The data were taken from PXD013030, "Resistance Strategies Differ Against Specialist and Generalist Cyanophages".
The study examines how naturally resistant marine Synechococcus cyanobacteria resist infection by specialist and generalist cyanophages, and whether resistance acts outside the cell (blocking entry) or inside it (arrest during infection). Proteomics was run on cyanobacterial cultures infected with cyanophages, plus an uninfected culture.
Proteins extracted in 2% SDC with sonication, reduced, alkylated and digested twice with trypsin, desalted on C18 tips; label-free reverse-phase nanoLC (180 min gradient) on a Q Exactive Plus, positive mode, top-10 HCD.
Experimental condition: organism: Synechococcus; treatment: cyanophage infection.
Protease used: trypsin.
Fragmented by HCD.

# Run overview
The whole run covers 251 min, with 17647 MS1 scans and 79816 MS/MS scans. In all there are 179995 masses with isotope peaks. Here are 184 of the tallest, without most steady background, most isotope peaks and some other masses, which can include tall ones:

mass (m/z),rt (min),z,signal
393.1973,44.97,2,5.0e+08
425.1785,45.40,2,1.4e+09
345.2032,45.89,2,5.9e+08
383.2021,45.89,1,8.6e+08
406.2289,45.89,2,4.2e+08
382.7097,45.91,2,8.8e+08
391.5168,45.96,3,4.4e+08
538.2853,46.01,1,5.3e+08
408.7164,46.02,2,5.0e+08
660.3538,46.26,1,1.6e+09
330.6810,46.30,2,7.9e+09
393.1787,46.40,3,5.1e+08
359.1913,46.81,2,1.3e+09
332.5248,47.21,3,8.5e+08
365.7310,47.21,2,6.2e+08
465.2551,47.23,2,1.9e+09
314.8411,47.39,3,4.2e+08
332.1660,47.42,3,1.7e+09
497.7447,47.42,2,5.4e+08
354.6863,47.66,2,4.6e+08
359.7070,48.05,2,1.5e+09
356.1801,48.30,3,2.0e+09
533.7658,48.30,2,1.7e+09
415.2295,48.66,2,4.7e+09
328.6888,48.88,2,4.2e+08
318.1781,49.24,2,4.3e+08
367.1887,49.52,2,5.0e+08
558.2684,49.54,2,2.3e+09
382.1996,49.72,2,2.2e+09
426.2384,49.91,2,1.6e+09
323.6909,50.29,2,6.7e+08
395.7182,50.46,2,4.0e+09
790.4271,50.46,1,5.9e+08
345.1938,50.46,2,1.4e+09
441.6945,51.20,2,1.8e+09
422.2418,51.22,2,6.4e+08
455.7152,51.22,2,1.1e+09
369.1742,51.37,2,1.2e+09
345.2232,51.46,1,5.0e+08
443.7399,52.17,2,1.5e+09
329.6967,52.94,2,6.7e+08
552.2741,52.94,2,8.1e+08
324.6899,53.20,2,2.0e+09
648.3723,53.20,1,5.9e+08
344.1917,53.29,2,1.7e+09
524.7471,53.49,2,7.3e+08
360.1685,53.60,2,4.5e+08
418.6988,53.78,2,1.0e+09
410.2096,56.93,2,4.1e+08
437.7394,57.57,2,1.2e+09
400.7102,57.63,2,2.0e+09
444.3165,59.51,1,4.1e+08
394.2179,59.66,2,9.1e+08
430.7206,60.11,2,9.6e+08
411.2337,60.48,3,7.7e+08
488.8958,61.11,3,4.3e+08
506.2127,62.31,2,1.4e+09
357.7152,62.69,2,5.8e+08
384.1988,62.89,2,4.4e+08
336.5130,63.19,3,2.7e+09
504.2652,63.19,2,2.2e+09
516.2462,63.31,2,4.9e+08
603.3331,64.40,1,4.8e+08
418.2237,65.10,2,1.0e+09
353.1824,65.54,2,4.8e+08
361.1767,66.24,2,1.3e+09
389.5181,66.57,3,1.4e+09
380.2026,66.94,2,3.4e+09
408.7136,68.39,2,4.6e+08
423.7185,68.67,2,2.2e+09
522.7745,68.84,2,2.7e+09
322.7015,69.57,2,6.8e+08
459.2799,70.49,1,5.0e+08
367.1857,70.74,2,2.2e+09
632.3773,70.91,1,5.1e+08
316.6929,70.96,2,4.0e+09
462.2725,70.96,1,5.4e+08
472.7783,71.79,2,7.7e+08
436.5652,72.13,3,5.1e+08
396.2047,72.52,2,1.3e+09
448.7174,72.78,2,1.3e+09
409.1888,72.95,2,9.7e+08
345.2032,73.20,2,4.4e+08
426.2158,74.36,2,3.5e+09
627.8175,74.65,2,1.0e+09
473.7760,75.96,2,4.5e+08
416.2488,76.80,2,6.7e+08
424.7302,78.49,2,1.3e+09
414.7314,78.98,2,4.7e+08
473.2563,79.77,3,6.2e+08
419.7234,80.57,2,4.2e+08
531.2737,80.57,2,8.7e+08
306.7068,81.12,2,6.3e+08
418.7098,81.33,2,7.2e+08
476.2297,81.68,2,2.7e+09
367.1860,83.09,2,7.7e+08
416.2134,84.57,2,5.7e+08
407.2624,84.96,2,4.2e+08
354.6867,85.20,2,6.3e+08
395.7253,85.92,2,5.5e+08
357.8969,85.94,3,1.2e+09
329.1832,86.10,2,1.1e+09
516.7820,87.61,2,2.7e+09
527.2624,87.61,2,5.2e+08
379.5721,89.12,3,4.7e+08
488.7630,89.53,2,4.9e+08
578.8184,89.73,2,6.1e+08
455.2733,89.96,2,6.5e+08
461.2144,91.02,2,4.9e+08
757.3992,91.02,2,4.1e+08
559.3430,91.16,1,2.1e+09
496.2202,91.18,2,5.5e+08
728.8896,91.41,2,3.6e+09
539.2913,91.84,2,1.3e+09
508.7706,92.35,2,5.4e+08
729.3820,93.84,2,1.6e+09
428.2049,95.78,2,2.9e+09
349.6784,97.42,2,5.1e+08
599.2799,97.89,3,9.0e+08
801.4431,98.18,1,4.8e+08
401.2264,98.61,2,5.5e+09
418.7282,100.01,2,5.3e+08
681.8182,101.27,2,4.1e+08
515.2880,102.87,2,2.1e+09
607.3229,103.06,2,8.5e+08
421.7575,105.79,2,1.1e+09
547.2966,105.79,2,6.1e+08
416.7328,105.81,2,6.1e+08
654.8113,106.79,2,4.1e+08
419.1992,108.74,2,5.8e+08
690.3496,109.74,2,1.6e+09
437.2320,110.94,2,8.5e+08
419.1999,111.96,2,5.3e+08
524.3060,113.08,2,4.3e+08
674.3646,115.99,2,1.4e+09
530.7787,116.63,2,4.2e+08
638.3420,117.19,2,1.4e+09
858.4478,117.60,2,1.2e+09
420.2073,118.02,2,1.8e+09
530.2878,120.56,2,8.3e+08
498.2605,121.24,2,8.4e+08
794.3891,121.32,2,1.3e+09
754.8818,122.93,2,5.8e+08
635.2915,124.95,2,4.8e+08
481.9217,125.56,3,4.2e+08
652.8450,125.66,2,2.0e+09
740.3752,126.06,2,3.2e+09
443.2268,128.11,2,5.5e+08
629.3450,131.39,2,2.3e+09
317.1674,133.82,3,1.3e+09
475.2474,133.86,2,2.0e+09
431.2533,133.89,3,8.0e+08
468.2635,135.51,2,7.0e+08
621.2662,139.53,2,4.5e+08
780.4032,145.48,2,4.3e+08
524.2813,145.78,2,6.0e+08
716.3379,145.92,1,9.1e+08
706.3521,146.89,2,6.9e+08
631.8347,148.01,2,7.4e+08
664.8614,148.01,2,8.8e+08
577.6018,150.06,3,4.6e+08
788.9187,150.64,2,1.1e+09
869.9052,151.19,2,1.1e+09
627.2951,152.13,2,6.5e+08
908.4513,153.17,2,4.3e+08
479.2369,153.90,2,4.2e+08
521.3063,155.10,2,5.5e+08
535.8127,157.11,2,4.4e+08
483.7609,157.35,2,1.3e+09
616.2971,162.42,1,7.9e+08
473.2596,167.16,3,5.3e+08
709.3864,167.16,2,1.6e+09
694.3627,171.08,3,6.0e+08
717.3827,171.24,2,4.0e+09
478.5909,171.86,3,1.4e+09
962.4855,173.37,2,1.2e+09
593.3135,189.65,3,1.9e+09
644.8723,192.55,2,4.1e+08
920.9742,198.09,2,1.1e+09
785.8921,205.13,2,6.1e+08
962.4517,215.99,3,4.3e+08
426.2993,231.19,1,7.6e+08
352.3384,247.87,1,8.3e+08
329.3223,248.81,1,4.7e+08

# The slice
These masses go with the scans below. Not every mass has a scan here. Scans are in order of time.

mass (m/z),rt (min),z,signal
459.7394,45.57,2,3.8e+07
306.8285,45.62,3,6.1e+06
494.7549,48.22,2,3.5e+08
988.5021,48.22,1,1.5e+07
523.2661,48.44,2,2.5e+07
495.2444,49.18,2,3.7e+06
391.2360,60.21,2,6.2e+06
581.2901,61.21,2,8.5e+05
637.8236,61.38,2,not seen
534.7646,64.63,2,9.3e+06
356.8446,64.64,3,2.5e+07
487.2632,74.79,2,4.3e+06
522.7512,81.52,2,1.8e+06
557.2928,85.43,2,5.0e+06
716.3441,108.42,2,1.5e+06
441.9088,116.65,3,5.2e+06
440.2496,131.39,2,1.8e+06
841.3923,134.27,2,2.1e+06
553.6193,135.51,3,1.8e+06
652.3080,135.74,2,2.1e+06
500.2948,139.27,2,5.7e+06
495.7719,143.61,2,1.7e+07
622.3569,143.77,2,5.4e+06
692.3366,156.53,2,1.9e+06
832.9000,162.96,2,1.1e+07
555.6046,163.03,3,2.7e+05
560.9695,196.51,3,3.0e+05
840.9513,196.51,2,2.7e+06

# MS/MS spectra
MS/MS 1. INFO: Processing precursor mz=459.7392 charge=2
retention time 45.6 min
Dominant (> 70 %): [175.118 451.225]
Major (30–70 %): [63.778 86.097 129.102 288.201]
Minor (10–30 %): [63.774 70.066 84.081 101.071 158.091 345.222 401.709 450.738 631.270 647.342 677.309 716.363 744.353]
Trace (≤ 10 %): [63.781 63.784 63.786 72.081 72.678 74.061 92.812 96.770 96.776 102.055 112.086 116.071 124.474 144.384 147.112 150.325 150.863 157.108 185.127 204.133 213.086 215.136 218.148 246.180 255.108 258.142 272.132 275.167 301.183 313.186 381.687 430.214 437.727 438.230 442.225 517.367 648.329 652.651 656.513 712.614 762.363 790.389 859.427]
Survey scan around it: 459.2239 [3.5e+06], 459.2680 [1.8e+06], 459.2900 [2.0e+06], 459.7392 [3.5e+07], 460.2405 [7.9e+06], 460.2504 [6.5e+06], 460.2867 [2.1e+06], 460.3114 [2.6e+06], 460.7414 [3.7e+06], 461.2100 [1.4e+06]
First choice: RDTGNSIR
Match confidence: 0.90
Runners-up: nothing close
Annotated peaks:
86.097,immonium L/I
112.086,immonium R-NH3
157.108,y1-H2O
158.091,y1-NH3
175.118,y1
255.108,b2-NH3
272.132,b2
288.201,y2
381.687,y7^2
450.738,prec-H2O^2
451.225,prec-NH3^2
631.270,b6
647.342,y6
716.363,a7
744.353,b7
762.363,y7

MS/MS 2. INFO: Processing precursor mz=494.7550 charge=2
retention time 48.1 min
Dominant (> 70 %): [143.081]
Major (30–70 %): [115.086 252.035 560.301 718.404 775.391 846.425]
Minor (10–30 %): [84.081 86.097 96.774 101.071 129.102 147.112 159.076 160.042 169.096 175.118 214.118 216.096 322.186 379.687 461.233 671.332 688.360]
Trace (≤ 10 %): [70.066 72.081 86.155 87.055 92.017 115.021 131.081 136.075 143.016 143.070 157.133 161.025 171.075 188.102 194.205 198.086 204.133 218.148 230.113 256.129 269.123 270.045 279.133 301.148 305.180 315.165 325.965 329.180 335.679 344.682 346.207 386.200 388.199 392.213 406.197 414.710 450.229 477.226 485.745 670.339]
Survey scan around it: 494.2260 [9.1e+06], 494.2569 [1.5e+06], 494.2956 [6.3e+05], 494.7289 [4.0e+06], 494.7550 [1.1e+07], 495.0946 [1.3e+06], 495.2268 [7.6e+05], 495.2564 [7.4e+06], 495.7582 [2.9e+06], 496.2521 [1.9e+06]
First choice: AAASQVDQAK
Match confidence: 0.99
Runners-up: nothing close
Annotated peaks:
72.081,immonium V
84.081,immonium K-NH3
101.071,immonium Q
115.086,a2
129.102,y1-H2O
131.081,internal AS-CO
143.081,b2
147.112,y1
159.076,internal AS
188.102,internal SQ-CO
198.086,internal SQ-H2O
214.118,b3
216.096,internal SQ
218.148,y2
230.113,internal AAS
301.148,b4
315.165,internal SQV
329.180,y3-NH3
335.679,y6-H2O^2
344.682,y6^2
346.207,y3
379.687,y7-NH3^2
386.200,internal ASQV
388.199,y7^2
414.710,y8-H2O^2
450.229,y9-H2O^2
461.233,y4
485.745,prec-H2O^2
560.301,y5
671.332,y6-NH3
688.360,y6
775.391,y7
846.425,y8

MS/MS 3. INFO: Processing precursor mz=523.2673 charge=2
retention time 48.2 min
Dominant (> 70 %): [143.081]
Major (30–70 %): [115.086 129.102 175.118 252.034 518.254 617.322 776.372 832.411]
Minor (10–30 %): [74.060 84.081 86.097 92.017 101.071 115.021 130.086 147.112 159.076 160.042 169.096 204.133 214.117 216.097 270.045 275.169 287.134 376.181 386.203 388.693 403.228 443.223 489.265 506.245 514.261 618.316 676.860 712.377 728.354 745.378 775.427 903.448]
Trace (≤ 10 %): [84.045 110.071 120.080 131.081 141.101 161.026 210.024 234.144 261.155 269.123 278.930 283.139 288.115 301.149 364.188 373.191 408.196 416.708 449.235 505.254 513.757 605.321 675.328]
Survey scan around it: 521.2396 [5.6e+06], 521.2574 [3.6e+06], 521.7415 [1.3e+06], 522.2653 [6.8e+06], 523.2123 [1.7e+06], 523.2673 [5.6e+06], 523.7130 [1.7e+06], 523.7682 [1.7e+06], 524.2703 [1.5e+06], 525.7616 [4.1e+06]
First choice: no peptide assigned

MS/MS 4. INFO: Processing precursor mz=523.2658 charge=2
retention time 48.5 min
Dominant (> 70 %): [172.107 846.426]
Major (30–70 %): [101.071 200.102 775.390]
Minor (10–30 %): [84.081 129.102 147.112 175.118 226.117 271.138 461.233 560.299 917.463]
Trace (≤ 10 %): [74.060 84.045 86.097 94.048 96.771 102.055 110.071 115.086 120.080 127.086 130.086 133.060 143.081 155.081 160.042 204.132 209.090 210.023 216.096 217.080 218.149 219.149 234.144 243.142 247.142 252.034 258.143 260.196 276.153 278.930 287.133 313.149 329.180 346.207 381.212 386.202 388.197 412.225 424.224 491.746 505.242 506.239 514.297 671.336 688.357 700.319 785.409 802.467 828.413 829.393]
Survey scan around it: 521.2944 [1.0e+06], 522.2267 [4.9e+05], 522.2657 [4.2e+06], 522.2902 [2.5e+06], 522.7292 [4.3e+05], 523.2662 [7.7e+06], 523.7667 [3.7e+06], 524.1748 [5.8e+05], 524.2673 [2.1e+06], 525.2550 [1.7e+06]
Relative to scan 2, this peptide measures about 57.02 Da heavier. The peaks in common include scan 2's y2, y3, y4, y5, y6, y7, y7^2 and y8. Shifted by that mass: that scan's b2 to 200.102, b3 to 271.138.
First choice: [Carbamidomethyl]-AAASQVDQAK
Match confidence: 0.75
Runners-up: nothing close
Annotated peaks:
84.045,immonium Q-NH3
84.081,immonium K-NH3
101.071,a1
115.086,internal AA-CO
129.102,y1-H2O
130.086,y1-NH3
143.081,internal AA
147.112,y1
172.107,a2
200.102,b2
216.096,internal SQ
218.149,y2
243.142,a3
271.138,b3
287.133,internal ASQ
329.180,y3-NH3
346.207,y3
386.202,internal ASQV
388.197,y7^2
461.233,y4
560.299,y5
671.336,y6-NH3
688.357,y6
700.319,b7
775.390,y7
828.413,y8-H2O
829.393,y8-NH3
846.426,y8
917.463,y9

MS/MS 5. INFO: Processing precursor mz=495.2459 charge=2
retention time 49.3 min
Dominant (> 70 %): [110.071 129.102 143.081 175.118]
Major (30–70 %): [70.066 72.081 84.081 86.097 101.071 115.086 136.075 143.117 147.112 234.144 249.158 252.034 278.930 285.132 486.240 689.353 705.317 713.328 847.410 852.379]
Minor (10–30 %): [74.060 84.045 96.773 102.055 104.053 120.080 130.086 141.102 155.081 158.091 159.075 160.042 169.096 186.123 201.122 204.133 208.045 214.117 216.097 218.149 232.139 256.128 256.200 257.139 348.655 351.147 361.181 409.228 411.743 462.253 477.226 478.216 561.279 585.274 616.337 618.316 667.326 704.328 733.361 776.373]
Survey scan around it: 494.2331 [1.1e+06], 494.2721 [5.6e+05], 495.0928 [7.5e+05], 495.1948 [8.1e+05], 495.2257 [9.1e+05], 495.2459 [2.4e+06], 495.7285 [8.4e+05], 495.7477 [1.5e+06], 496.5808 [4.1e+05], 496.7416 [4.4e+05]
Against scan 2, the neutral mass is about 0.98 Da heavier. Recurring here: scan 2's b2, b3, y1 and y2. Moved by the same mass: that scan's y5 to 561.279, y7 to 776.373, y8 to 847.410.
First choice: AAASQVDQ[Deamidated]AK
Match confidence: 0.80
Runners-up: AAASQ[Deamidated]VDQAK, probability 0.15
Annotated peaks for the first candidate:
72.081,immonium V
84.045,immonium Q-NH3
84.081,immonium K-NH3
101.071,immonium Q
115.086,a2
129.102,y1-H2O
130.086,y1-NH3
143.081,b2
147.112,y1
186.123,a3
201.122,y2-NH3
214.117,b3
218.149,y2
486.240,prec-H2O^2
561.279,y5
776.373,y7
847.410,y8

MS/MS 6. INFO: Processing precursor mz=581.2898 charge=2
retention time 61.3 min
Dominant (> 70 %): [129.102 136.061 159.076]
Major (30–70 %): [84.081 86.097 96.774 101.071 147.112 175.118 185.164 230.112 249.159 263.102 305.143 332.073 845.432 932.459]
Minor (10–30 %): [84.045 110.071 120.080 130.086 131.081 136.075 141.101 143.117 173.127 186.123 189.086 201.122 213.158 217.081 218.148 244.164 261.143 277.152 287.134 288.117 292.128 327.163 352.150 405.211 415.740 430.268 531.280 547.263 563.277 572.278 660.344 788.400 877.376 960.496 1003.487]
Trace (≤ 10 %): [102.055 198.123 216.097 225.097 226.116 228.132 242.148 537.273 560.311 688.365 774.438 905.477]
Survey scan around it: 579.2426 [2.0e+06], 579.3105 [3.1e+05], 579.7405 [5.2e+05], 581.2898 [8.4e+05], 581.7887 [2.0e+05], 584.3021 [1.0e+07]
First choice: TGASGGAITDSPK
Match confidence: 0.99
Runners-up: nothing close
Annotated peaks:
84.081,immonium K-NH3
86.097,immonium L/I
129.102,y1-H2O
130.086,y1-NH3
131.081,a2
147.112,y1
159.076,b2
216.097,internal GAS
230.112,b3
242.148,internal GAI
244.164,y2
547.263,y5
572.278,prec-H2O^2
660.344,y6
788.400,y8
845.432,y9
932.459,y10
1003.487,y11

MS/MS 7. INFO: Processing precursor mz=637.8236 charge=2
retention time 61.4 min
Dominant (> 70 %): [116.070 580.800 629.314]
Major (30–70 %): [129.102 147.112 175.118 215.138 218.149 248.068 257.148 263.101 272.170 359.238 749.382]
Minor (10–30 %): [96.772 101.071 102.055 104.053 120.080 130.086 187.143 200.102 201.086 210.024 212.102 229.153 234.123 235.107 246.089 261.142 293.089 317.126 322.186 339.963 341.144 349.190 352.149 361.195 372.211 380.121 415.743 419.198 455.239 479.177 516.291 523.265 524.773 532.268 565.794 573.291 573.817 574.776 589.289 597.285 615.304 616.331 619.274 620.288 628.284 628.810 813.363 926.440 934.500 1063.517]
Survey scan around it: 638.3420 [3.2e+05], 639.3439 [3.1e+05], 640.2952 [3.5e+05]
First choice: NPEK[Carbamidomethyl]SEAIMAK
Match confidence: 0.90
Runners-up: nothing close
Annotated peaks:
102.055,immonium E
104.053,immonium M
129.102,y1-H2O
130.086,y1-NH3
147.112,y1
212.102,b2
218.149,y2
341.144,b3
349.190,y3
523.265,y9-H2O^2
532.268,y9^2
580.800,y10^2
628.810,prec-H2O^2
629.314,prec-NH3^2
749.382,y7
813.363,b7
934.500,y8

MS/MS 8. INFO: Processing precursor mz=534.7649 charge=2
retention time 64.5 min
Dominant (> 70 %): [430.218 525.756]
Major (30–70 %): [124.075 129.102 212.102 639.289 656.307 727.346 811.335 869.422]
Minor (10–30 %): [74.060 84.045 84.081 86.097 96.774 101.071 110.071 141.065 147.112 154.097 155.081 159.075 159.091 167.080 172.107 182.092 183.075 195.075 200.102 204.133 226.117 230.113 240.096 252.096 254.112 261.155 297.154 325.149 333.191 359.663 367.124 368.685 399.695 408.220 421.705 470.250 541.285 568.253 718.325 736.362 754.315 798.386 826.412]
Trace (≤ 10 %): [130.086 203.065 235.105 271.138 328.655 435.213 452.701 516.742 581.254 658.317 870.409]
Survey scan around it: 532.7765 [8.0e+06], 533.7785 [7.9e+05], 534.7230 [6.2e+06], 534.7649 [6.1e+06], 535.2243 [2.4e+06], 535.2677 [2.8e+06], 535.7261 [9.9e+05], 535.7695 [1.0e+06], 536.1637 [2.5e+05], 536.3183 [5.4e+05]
First choice: QAAAADAHWK
Match confidence: 0.99
Runners-up: nothing close
Annotated peaks:
84.045,immonium Q-NH3
84.081,immonium K-NH3
101.071,a1
110.071,immonium H
129.102,y1-H2O
130.086,y1-NH3
147.112,y1
159.091,immonium W
172.107,a2
182.092,b2-H2O
183.075,b2-NH3
200.102,b2
254.112,b3-NH3
271.138,b3
325.149,b4-NH3
328.655,y5^2
333.191,y2
359.663,b8-H2O^2
399.695,y7^2
435.213,y8^2
452.701,b9-H2O^2
470.250,y3
525.756,prec-H2O^2
541.285,y4
639.289,y5-NH3
656.307,y5
718.325,b8-H2O
727.346,y6
798.386,y7
869.422,y8

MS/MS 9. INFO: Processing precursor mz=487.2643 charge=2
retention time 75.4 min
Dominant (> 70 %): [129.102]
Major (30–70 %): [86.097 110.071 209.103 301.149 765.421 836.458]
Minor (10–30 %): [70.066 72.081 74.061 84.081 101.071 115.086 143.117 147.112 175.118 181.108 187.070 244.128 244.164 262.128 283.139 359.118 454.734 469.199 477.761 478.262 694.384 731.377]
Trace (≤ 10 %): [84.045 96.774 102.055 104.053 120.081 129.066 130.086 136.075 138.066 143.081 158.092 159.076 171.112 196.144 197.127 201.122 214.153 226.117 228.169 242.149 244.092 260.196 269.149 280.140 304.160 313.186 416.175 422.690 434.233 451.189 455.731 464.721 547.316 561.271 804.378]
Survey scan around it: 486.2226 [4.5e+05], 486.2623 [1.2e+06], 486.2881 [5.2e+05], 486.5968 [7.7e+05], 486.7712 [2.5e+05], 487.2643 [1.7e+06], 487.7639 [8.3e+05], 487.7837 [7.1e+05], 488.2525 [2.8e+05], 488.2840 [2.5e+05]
First choice: HAAFLATSR
Match confidence: 0.99
Runners-up: nothing close
Annotated peaks:
74.061,immonium T
86.097,immonium L/I
110.071,immonium H
120.081,immonium F
158.092,y1-NH3
175.118,y1
181.108,a2
209.103,b2
262.128,b3-H2O
280.140,b3
434.233,y4
547.316,y5
694.384,y6
765.421,y7
836.458,y8

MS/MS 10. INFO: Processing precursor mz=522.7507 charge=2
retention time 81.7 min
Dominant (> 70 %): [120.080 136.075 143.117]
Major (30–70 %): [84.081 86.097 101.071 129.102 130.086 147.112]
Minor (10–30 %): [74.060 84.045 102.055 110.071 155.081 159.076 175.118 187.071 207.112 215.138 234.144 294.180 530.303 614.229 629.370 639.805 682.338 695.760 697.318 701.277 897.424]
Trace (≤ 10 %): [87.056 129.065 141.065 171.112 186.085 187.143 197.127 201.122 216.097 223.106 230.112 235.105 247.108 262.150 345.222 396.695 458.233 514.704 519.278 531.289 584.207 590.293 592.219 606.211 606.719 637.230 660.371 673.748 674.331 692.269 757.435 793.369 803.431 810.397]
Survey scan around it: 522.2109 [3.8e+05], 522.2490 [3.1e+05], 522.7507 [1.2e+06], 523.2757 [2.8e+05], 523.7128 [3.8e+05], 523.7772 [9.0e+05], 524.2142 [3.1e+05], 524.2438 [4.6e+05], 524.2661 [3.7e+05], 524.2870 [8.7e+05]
First choice: FSQYGEVSK
Match confidence: 0.99
Runners-up: nothing close
Annotated peaks:
84.045,immonium E-H2O
84.081,immonium K-NH3
101.071,immonium Q
102.055,immonium E
120.080,immonium F
129.102,y1-H2O
130.086,y1-NH3
136.075,immonium Y
147.112,y1
207.112,a2
234.144,y2
235.105,b2
396.695,y7-H2O^2
519.278,y5
682.338,y6
793.369,y7-NH3
810.397,y7
897.424,y8

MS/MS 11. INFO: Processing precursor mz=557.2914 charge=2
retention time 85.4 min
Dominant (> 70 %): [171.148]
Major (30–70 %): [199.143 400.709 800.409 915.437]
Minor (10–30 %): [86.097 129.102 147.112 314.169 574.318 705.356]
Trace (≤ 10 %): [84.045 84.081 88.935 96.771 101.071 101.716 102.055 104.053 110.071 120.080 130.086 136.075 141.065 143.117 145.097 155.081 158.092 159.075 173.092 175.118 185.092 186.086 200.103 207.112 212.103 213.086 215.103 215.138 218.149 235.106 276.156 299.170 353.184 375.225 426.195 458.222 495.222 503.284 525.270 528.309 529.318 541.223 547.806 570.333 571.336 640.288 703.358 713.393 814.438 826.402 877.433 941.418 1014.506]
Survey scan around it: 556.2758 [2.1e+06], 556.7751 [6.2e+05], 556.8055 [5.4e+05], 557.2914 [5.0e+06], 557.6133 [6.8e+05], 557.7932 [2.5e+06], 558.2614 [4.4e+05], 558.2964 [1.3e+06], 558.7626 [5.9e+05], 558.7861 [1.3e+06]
First choice: VVDPEAQVEK
Match confidence: 0.99
Runners-up: nothing close
Annotated peaks:
84.045,immonium E-H2O
84.081,immonium K-NH3
101.071,immonium Q
102.055,immonium E
129.102,y1-H2O
130.086,y1-NH3
147.112,y1
171.148,a2
185.092,internal DP-CO
199.143,b2
200.103,internal AQ
213.086,internal DP
215.103,internal VD
276.156,y2
299.170,internal AQV
314.169,b3
375.225,y3
400.709,y7^2
426.195,internal PEAQ
458.222,y8^2
503.284,y4
574.318,y5
703.358,y6
800.409,y7
915.437,y8
1014.506,y9

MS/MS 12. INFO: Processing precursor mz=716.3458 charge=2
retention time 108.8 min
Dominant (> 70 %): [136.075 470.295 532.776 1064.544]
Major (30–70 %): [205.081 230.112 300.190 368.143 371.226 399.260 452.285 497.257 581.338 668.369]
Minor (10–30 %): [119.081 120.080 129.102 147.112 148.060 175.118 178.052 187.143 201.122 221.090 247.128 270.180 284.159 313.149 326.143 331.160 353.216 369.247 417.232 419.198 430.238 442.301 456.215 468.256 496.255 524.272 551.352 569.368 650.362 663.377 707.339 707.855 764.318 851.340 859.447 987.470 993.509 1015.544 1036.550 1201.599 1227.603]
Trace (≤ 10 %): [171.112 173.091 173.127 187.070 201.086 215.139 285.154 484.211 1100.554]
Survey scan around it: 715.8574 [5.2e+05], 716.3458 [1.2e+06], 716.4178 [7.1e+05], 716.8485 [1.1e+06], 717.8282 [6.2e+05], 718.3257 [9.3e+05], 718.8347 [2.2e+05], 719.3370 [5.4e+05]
First choice: RPDVISPGGNAYGE
Match confidence: 0.99
Runners-up: nothing close
Annotated peaks:
136.075,immonium Y
148.060,y1
173.127,internal IS-CO
187.070,y2-H2O
201.122,internal IS
205.081,y2
221.090,internal YG
300.190,internal VIS
326.143,internal PGGN
368.143,y3
468.256,b4
497.257,b10^2
532.776,b11^2
581.338,b5
650.362,b6-H2O
668.369,b6
707.339,prec-H2O^2
764.318,y8
993.509,b10
1036.550,a11
1064.544,b11
1227.603,b12

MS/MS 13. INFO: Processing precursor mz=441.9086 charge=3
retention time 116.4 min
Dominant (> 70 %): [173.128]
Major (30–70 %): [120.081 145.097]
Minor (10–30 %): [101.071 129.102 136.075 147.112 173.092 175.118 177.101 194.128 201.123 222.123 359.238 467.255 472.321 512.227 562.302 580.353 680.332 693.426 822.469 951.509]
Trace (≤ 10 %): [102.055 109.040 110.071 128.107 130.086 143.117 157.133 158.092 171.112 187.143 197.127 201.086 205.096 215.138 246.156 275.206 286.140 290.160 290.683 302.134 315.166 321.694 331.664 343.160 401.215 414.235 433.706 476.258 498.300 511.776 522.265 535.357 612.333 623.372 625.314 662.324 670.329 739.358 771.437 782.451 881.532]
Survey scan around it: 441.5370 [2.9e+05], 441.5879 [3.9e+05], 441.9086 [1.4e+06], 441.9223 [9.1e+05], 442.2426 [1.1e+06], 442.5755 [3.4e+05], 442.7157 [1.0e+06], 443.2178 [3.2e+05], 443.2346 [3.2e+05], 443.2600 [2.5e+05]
First choice: TVTAEESAFLKK
Match confidence: 0.99
Runners-up: nothing close
Annotated peaks:
102.055,immonium E
120.081,immonium F
129.102,y1-H2O
130.086,y1-NH3
147.112,y1
173.128,a2
201.123,b2
275.206,y2
302.134,internal TAE
467.255,y8-H2O^2
476.258,y8^2
511.776,y9^2
535.357,y4
562.302,y10^2
693.426,y6
822.469,y7
951.509,y8

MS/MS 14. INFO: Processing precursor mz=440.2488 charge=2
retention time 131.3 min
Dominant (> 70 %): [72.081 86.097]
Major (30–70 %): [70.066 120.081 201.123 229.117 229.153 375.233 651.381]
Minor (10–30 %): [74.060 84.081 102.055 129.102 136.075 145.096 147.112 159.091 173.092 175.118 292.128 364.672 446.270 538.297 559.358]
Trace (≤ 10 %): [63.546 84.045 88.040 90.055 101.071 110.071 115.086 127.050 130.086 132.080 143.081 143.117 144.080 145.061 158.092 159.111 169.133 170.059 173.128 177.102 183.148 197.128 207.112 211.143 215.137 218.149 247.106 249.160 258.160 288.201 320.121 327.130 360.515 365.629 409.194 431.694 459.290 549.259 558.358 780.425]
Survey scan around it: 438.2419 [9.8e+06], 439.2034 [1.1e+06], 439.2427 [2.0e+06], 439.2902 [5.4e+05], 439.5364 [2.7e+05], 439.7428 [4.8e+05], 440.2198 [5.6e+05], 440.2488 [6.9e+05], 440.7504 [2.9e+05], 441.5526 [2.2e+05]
First choice: VELYSLR
Match confidence: 0.99
Runners-up: nothing close
Annotated peaks:
72.081,immonium V
84.045,immonium E-H2O
86.097,immonium L/I
102.055,immonium E
136.075,immonium Y
158.092,y1-NH3
175.118,y1
201.123,a2
229.117,b2
288.201,y2
375.233,y3
538.297,y4
651.381,y5
780.425,y6

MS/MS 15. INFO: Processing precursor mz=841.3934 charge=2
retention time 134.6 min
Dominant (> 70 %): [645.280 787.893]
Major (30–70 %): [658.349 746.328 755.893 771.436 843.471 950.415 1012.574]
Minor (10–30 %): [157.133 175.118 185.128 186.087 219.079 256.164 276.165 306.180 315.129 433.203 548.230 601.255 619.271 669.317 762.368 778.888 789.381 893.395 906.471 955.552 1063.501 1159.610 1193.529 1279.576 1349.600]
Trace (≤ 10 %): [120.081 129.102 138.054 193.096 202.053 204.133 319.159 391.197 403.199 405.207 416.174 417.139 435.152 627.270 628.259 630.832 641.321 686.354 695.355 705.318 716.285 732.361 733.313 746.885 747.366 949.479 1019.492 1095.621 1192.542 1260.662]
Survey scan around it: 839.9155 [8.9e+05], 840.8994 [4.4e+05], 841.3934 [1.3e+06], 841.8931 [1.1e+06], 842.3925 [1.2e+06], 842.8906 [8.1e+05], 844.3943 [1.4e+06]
First choice: AIAM[Oxidation]SELGFTPN[Deamidated]NDGK
Match confidence: 0.95
Runners-up: nothing close
Annotated peaks:
120.081,immonium F
129.102,y1-H2O
157.133,a2
185.128,b2
204.133,y2
219.079,internal AM[Oxidation]
256.164,b3
319.159,y3
403.199,b4
416.174,y4-NH3
433.203,y4
435.152,internal AM[Oxidation]SE
548.230,y5
619.271,b6
627.270,y6-H2O
628.259,y6-NH3
645.280,y6
732.361,b7
746.328,y7
789.381,b8
893.395,y8
950.415,y9
1063.501,y10
1192.542,y11
1279.576,y12

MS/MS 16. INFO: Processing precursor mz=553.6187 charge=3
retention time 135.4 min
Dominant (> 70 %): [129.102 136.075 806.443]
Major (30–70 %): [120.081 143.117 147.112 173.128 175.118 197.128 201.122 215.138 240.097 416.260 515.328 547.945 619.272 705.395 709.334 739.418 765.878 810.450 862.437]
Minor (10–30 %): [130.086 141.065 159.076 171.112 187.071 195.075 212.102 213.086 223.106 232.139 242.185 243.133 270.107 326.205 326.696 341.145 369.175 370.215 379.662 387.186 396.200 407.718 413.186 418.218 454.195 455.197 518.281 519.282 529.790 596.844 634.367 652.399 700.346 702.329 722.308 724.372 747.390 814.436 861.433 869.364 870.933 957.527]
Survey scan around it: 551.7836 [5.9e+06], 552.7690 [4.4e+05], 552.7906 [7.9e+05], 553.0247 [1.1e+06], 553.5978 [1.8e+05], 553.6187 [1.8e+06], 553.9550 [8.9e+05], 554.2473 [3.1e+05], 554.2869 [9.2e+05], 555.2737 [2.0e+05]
First choice: KLDDETFASHVLQR
Match confidence: 0.99
Runners-up: nothing close
Annotated peaks:
120.081,immonium F
175.118,y1
242.185,b2
326.696,y5^2
370.215,y6^2
416.260,y3
515.328,y4
529.790,y9^2
547.945,prec-NH3^3
702.329,b6
709.334,y12^2
739.418,y6
765.878,y13^2
810.450,y7
957.527,y8

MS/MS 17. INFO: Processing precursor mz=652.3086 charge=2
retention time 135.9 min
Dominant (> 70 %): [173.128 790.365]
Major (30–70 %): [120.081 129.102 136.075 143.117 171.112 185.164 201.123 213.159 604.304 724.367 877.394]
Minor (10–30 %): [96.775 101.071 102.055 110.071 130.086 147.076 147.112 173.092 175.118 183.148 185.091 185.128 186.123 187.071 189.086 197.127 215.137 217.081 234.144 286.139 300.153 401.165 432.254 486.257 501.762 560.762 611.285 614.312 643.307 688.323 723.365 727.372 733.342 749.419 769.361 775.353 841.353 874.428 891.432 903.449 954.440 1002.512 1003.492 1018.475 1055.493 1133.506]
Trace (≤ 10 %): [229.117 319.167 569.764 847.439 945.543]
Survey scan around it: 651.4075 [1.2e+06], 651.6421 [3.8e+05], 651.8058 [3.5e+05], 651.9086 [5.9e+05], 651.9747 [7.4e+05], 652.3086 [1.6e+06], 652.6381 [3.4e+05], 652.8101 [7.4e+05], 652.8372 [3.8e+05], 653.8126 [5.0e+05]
First choice: GLDDLGEGDLSGR
Match confidence: 0.99
Runners-up: nothing close
Annotated peaks:
102.055,immonium E
143.117,a2
171.112,b2
175.118,y1
286.139,b3
300.153,internal LGE
319.167,y3
401.165,b4
432.254,y4
604.304,y6
643.307,prec-H2O^2
733.342,y7
790.365,y8
903.449,y9
1018.475,y10
1133.506,y11

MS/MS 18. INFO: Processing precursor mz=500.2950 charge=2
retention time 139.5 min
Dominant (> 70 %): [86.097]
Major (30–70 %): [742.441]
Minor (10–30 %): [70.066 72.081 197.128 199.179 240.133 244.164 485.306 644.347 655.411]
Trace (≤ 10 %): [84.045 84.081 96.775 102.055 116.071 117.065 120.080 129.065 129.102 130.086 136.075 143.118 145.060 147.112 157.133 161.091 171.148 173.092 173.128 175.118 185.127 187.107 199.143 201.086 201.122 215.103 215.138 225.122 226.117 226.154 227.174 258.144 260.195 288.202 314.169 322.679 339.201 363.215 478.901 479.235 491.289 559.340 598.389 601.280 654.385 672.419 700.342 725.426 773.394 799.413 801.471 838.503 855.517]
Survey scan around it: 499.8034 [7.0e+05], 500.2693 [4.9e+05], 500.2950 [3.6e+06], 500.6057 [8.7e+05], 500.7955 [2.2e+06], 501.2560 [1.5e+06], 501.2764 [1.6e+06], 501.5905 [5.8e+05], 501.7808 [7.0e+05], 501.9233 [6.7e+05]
First choice: GSLSGLPQLK
Match confidence: 0.99
Runners-up: nothing close
Annotated peaks:
70.066,immonium P
84.045,immonium Q-NH3
84.081,immonium K-NH3
86.097,immonium L/I
117.065,a2
129.102,y1-H2O
130.086,y1-NH3
145.060,b2
147.112,y1
173.128,internal SL-CO
201.122,internal SL
226.117,internal PQ
240.133,b3-H2O
258.144,b3
260.195,y2
339.201,internal LPQ
363.215,y7-NH3^2
485.306,y4
491.289,prec-H2O^2
598.389,y5
655.411,y6
742.441,y7
838.503,y8-NH3
855.517,y8

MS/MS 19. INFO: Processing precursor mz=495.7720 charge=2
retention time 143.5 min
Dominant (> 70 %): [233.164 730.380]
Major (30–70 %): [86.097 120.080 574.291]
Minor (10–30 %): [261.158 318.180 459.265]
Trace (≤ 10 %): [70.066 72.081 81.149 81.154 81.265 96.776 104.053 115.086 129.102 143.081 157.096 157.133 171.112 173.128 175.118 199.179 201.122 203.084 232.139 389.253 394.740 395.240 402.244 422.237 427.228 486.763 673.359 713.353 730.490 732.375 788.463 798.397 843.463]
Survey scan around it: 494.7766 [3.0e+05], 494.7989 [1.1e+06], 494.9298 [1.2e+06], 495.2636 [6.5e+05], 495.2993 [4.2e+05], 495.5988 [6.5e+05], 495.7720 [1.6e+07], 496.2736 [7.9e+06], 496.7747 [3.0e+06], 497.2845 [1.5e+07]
First choice: FLGVDGGLGR
Match confidence: 0.99
Runners-up: nothing close
Annotated peaks:
72.081,immonium V
86.097,immonium L/I
120.080,immonium F
129.102,internal GV-CO
157.096,internal GV
171.112,internal LG
175.118,y1
232.139,y2
233.164,a2
261.158,b2
318.180,b3
402.244,y4
422.237,y9^2
459.265,y5
486.763,prec-H2O^2
574.291,y6
673.359,y7
713.353,y8-NH3
730.380,y8
843.463,y9

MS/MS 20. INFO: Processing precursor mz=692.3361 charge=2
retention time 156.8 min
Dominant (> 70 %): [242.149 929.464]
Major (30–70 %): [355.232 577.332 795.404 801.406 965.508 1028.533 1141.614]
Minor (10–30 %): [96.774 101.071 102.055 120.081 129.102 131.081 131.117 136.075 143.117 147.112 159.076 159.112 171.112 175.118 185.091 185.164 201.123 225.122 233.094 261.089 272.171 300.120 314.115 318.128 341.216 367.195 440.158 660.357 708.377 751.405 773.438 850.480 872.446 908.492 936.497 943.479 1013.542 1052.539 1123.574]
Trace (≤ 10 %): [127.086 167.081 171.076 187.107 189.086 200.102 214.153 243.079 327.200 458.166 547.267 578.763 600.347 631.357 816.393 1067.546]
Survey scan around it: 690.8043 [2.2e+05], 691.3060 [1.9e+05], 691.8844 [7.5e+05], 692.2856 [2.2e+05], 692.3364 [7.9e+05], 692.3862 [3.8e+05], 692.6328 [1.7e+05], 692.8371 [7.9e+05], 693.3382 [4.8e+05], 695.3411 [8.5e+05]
First choice: EMASGLSMPIGYK
Match confidence: 0.99
Runners-up: nothing close
Annotated peaks:
102.055,a1
129.102,y1-H2O
136.075,immonium Y
147.112,y1
233.094,a2
243.079,b2-H2O
261.089,b2
314.115,b3-H2O
367.195,y3
458.166,b5-H2O
577.332,y5
708.377,y6
795.404,y7
908.492,y8
965.508,y9
1052.539,y10
1123.574,y11
Likely also present: LQLVGAPELEGTR (2+, m/z 691.88): y1 175.118, b2 242.149, b3 355.232, y7 801.406, y8 872.446, y9 929.464, y10 1028.533, y11 1141.614

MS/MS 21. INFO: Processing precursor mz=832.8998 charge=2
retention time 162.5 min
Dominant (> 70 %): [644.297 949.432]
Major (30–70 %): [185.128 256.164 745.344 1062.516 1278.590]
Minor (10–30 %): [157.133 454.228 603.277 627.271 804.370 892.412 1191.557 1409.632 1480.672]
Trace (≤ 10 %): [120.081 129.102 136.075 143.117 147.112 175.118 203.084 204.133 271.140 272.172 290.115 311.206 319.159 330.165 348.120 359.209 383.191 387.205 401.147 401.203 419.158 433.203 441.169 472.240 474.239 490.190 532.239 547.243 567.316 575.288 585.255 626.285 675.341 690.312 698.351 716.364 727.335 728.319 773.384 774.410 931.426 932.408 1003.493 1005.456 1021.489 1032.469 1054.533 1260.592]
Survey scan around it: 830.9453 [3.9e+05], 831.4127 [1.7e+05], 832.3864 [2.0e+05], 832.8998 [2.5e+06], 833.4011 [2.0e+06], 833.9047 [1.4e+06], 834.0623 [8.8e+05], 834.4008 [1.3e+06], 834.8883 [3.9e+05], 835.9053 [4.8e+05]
Relative to scan 15, the neutral mass is about 16.99 Da lighter. Recurring here: scan 15's b2, b3, y2, y3 and y4.
First choice: AIAMSELGFTPNNDGK
Match confidence: 0.99
Runners-up: nothing close
Annotated peaks:
120.081,immonium F
129.102,y1-H2O
147.112,y1
157.133,a2
185.128,b2
203.084,internal AM
204.133,y2
256.164,b3
290.115,internal AMS
319.159,y3
330.165,internal SEL
348.120,internal MSE
359.209,a4
387.205,b4
419.158,internal AMSE
433.203,y4
441.169,internal PNND
474.239,b5
547.243,y5
603.277,b6
626.285,y6-H2O
627.271,y6-NH3
644.297,y6
698.351,b7-H2O
716.364,b7
727.335,y7-H2O
728.319,y7-NH3
745.344,y7
773.384,b8
892.412,y8
931.426,y9-H2O
932.408,y9-NH3
949.432,y9
1003.493,b10-H2O
1021.489,b10
1062.516,y10
1191.557,y11
1278.590,y12
1409.632,y13
1480.672,y14

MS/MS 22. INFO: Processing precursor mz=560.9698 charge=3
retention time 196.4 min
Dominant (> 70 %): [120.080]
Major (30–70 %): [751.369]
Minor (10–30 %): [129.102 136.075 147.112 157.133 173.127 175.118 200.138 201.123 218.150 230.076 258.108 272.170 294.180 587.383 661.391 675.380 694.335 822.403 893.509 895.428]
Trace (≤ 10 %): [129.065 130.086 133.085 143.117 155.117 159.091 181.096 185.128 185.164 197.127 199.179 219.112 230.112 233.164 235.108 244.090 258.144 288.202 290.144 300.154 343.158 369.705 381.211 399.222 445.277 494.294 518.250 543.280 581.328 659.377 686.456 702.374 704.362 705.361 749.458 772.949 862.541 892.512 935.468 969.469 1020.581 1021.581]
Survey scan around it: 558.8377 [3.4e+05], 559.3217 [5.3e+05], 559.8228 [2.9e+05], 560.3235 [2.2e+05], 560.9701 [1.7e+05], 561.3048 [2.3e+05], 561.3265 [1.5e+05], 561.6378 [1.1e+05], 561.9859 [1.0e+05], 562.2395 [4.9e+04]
First choice: LSPTLSLFAGGSGQAFK
Match confidence: 0.90
Runners-up: nothing close
Annotated peaks:
120.080,immonium F
129.102,y1-H2O
130.086,y1-NH3
147.112,y1
173.127,a2
201.123,b2
294.180,y2
381.211,b4-H2O
399.222,b4
494.294,b5-H2O
581.328,b6-H2O
659.377,internal PTLSLF
751.369,y8
822.403,y9
969.469,y10

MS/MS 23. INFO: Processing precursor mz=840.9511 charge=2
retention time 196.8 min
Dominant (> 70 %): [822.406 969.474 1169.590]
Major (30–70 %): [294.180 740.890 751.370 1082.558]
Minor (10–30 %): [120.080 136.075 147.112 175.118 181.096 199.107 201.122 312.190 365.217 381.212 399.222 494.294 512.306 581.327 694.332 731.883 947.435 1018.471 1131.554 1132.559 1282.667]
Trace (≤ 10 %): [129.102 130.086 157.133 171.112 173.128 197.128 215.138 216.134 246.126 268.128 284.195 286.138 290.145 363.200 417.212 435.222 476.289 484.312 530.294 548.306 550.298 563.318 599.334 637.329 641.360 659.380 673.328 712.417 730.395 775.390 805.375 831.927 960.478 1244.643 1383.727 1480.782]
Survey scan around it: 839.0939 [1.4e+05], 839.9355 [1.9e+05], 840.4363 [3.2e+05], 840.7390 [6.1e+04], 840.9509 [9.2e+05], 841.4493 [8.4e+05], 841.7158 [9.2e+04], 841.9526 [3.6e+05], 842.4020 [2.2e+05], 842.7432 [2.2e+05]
Same neutral mass as scan 22, in a different charge state and at about the same time. The peaks in common include that scan's b2, b4, y1, y2, y8, y9 and y10.
First choice: LSPTLSLFAGGSGQAFK
Match confidence: 0.99
Runners-up: nothing close
Annotated peaks:
120.080,immonium F
129.102,y1-H2O
130.086,y1-NH3
147.112,y1
171.112,internal PT-CO
173.128,a2
181.096,internal PT-H2O
197.128,internal TL-H2O
199.107,internal PT
201.122,b2
215.138,internal TL
268.128,internal SPT-H2O
286.138,internal SPT
294.180,y2
312.190,internal PTL
365.217,y3
381.212,b4-H2O
399.222,b4
484.312,a5
494.294,b5-H2O
512.306,b5
550.298,y5
581.327,b6-H2O
599.334,b6
637.329,y6
712.417,b7
731.883,y15-H2O^2
740.890,y15^2
751.370,y8
805.375,y9-NH3
822.406,y9
969.474,y10
1082.558,y11
1169.590,y12
1282.667,y13
1383.727,y14
1480.782,y15

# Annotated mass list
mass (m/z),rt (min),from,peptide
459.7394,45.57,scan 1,RDTGNSIR
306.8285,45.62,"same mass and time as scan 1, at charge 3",RDTGNSIR
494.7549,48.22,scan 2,AAASQVDQAK
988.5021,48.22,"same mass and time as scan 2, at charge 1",AAASQVDQAK
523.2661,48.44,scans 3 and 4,[Carbamidomethyl]-AAASQVDQAK (uncertain)
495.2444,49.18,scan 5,AAASQVDQ[Deamidated]AK (site uncertain)
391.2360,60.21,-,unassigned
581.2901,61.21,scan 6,TGASGGAITDSPK
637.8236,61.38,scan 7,NPEK[Carbamidomethyl]SEAIMAK
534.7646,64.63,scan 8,QAAAADAHWK
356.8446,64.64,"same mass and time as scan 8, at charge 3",QAAAADAHWK
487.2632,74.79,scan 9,HAAFLATSR
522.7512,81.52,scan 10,FSQYGEVSK
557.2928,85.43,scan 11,VVDPEAQVEK
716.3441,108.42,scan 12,RPDVISPGGNAYGE
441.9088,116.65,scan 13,TVTAEESAFLKK
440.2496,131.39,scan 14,VELYSLR
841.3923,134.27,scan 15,AIAM[Oxidation]SELGFTPN[Deamidated]NDGK
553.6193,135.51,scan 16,KLDDETFASHVLQR
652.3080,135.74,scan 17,GLDDLGEGDLSGR
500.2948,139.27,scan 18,GSLSGLPQLK
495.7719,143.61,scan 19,FLGVDGGLGR
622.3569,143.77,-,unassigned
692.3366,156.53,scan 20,EMASGLSMPIGYK
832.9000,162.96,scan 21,AIAMSELGFTPNNDGK
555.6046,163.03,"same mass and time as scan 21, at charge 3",AIAMSELGFTPNNDGK
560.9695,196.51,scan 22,LSPTLSLFAGGSGQAFK
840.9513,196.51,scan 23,LSPTLSLFAGGSGQAFK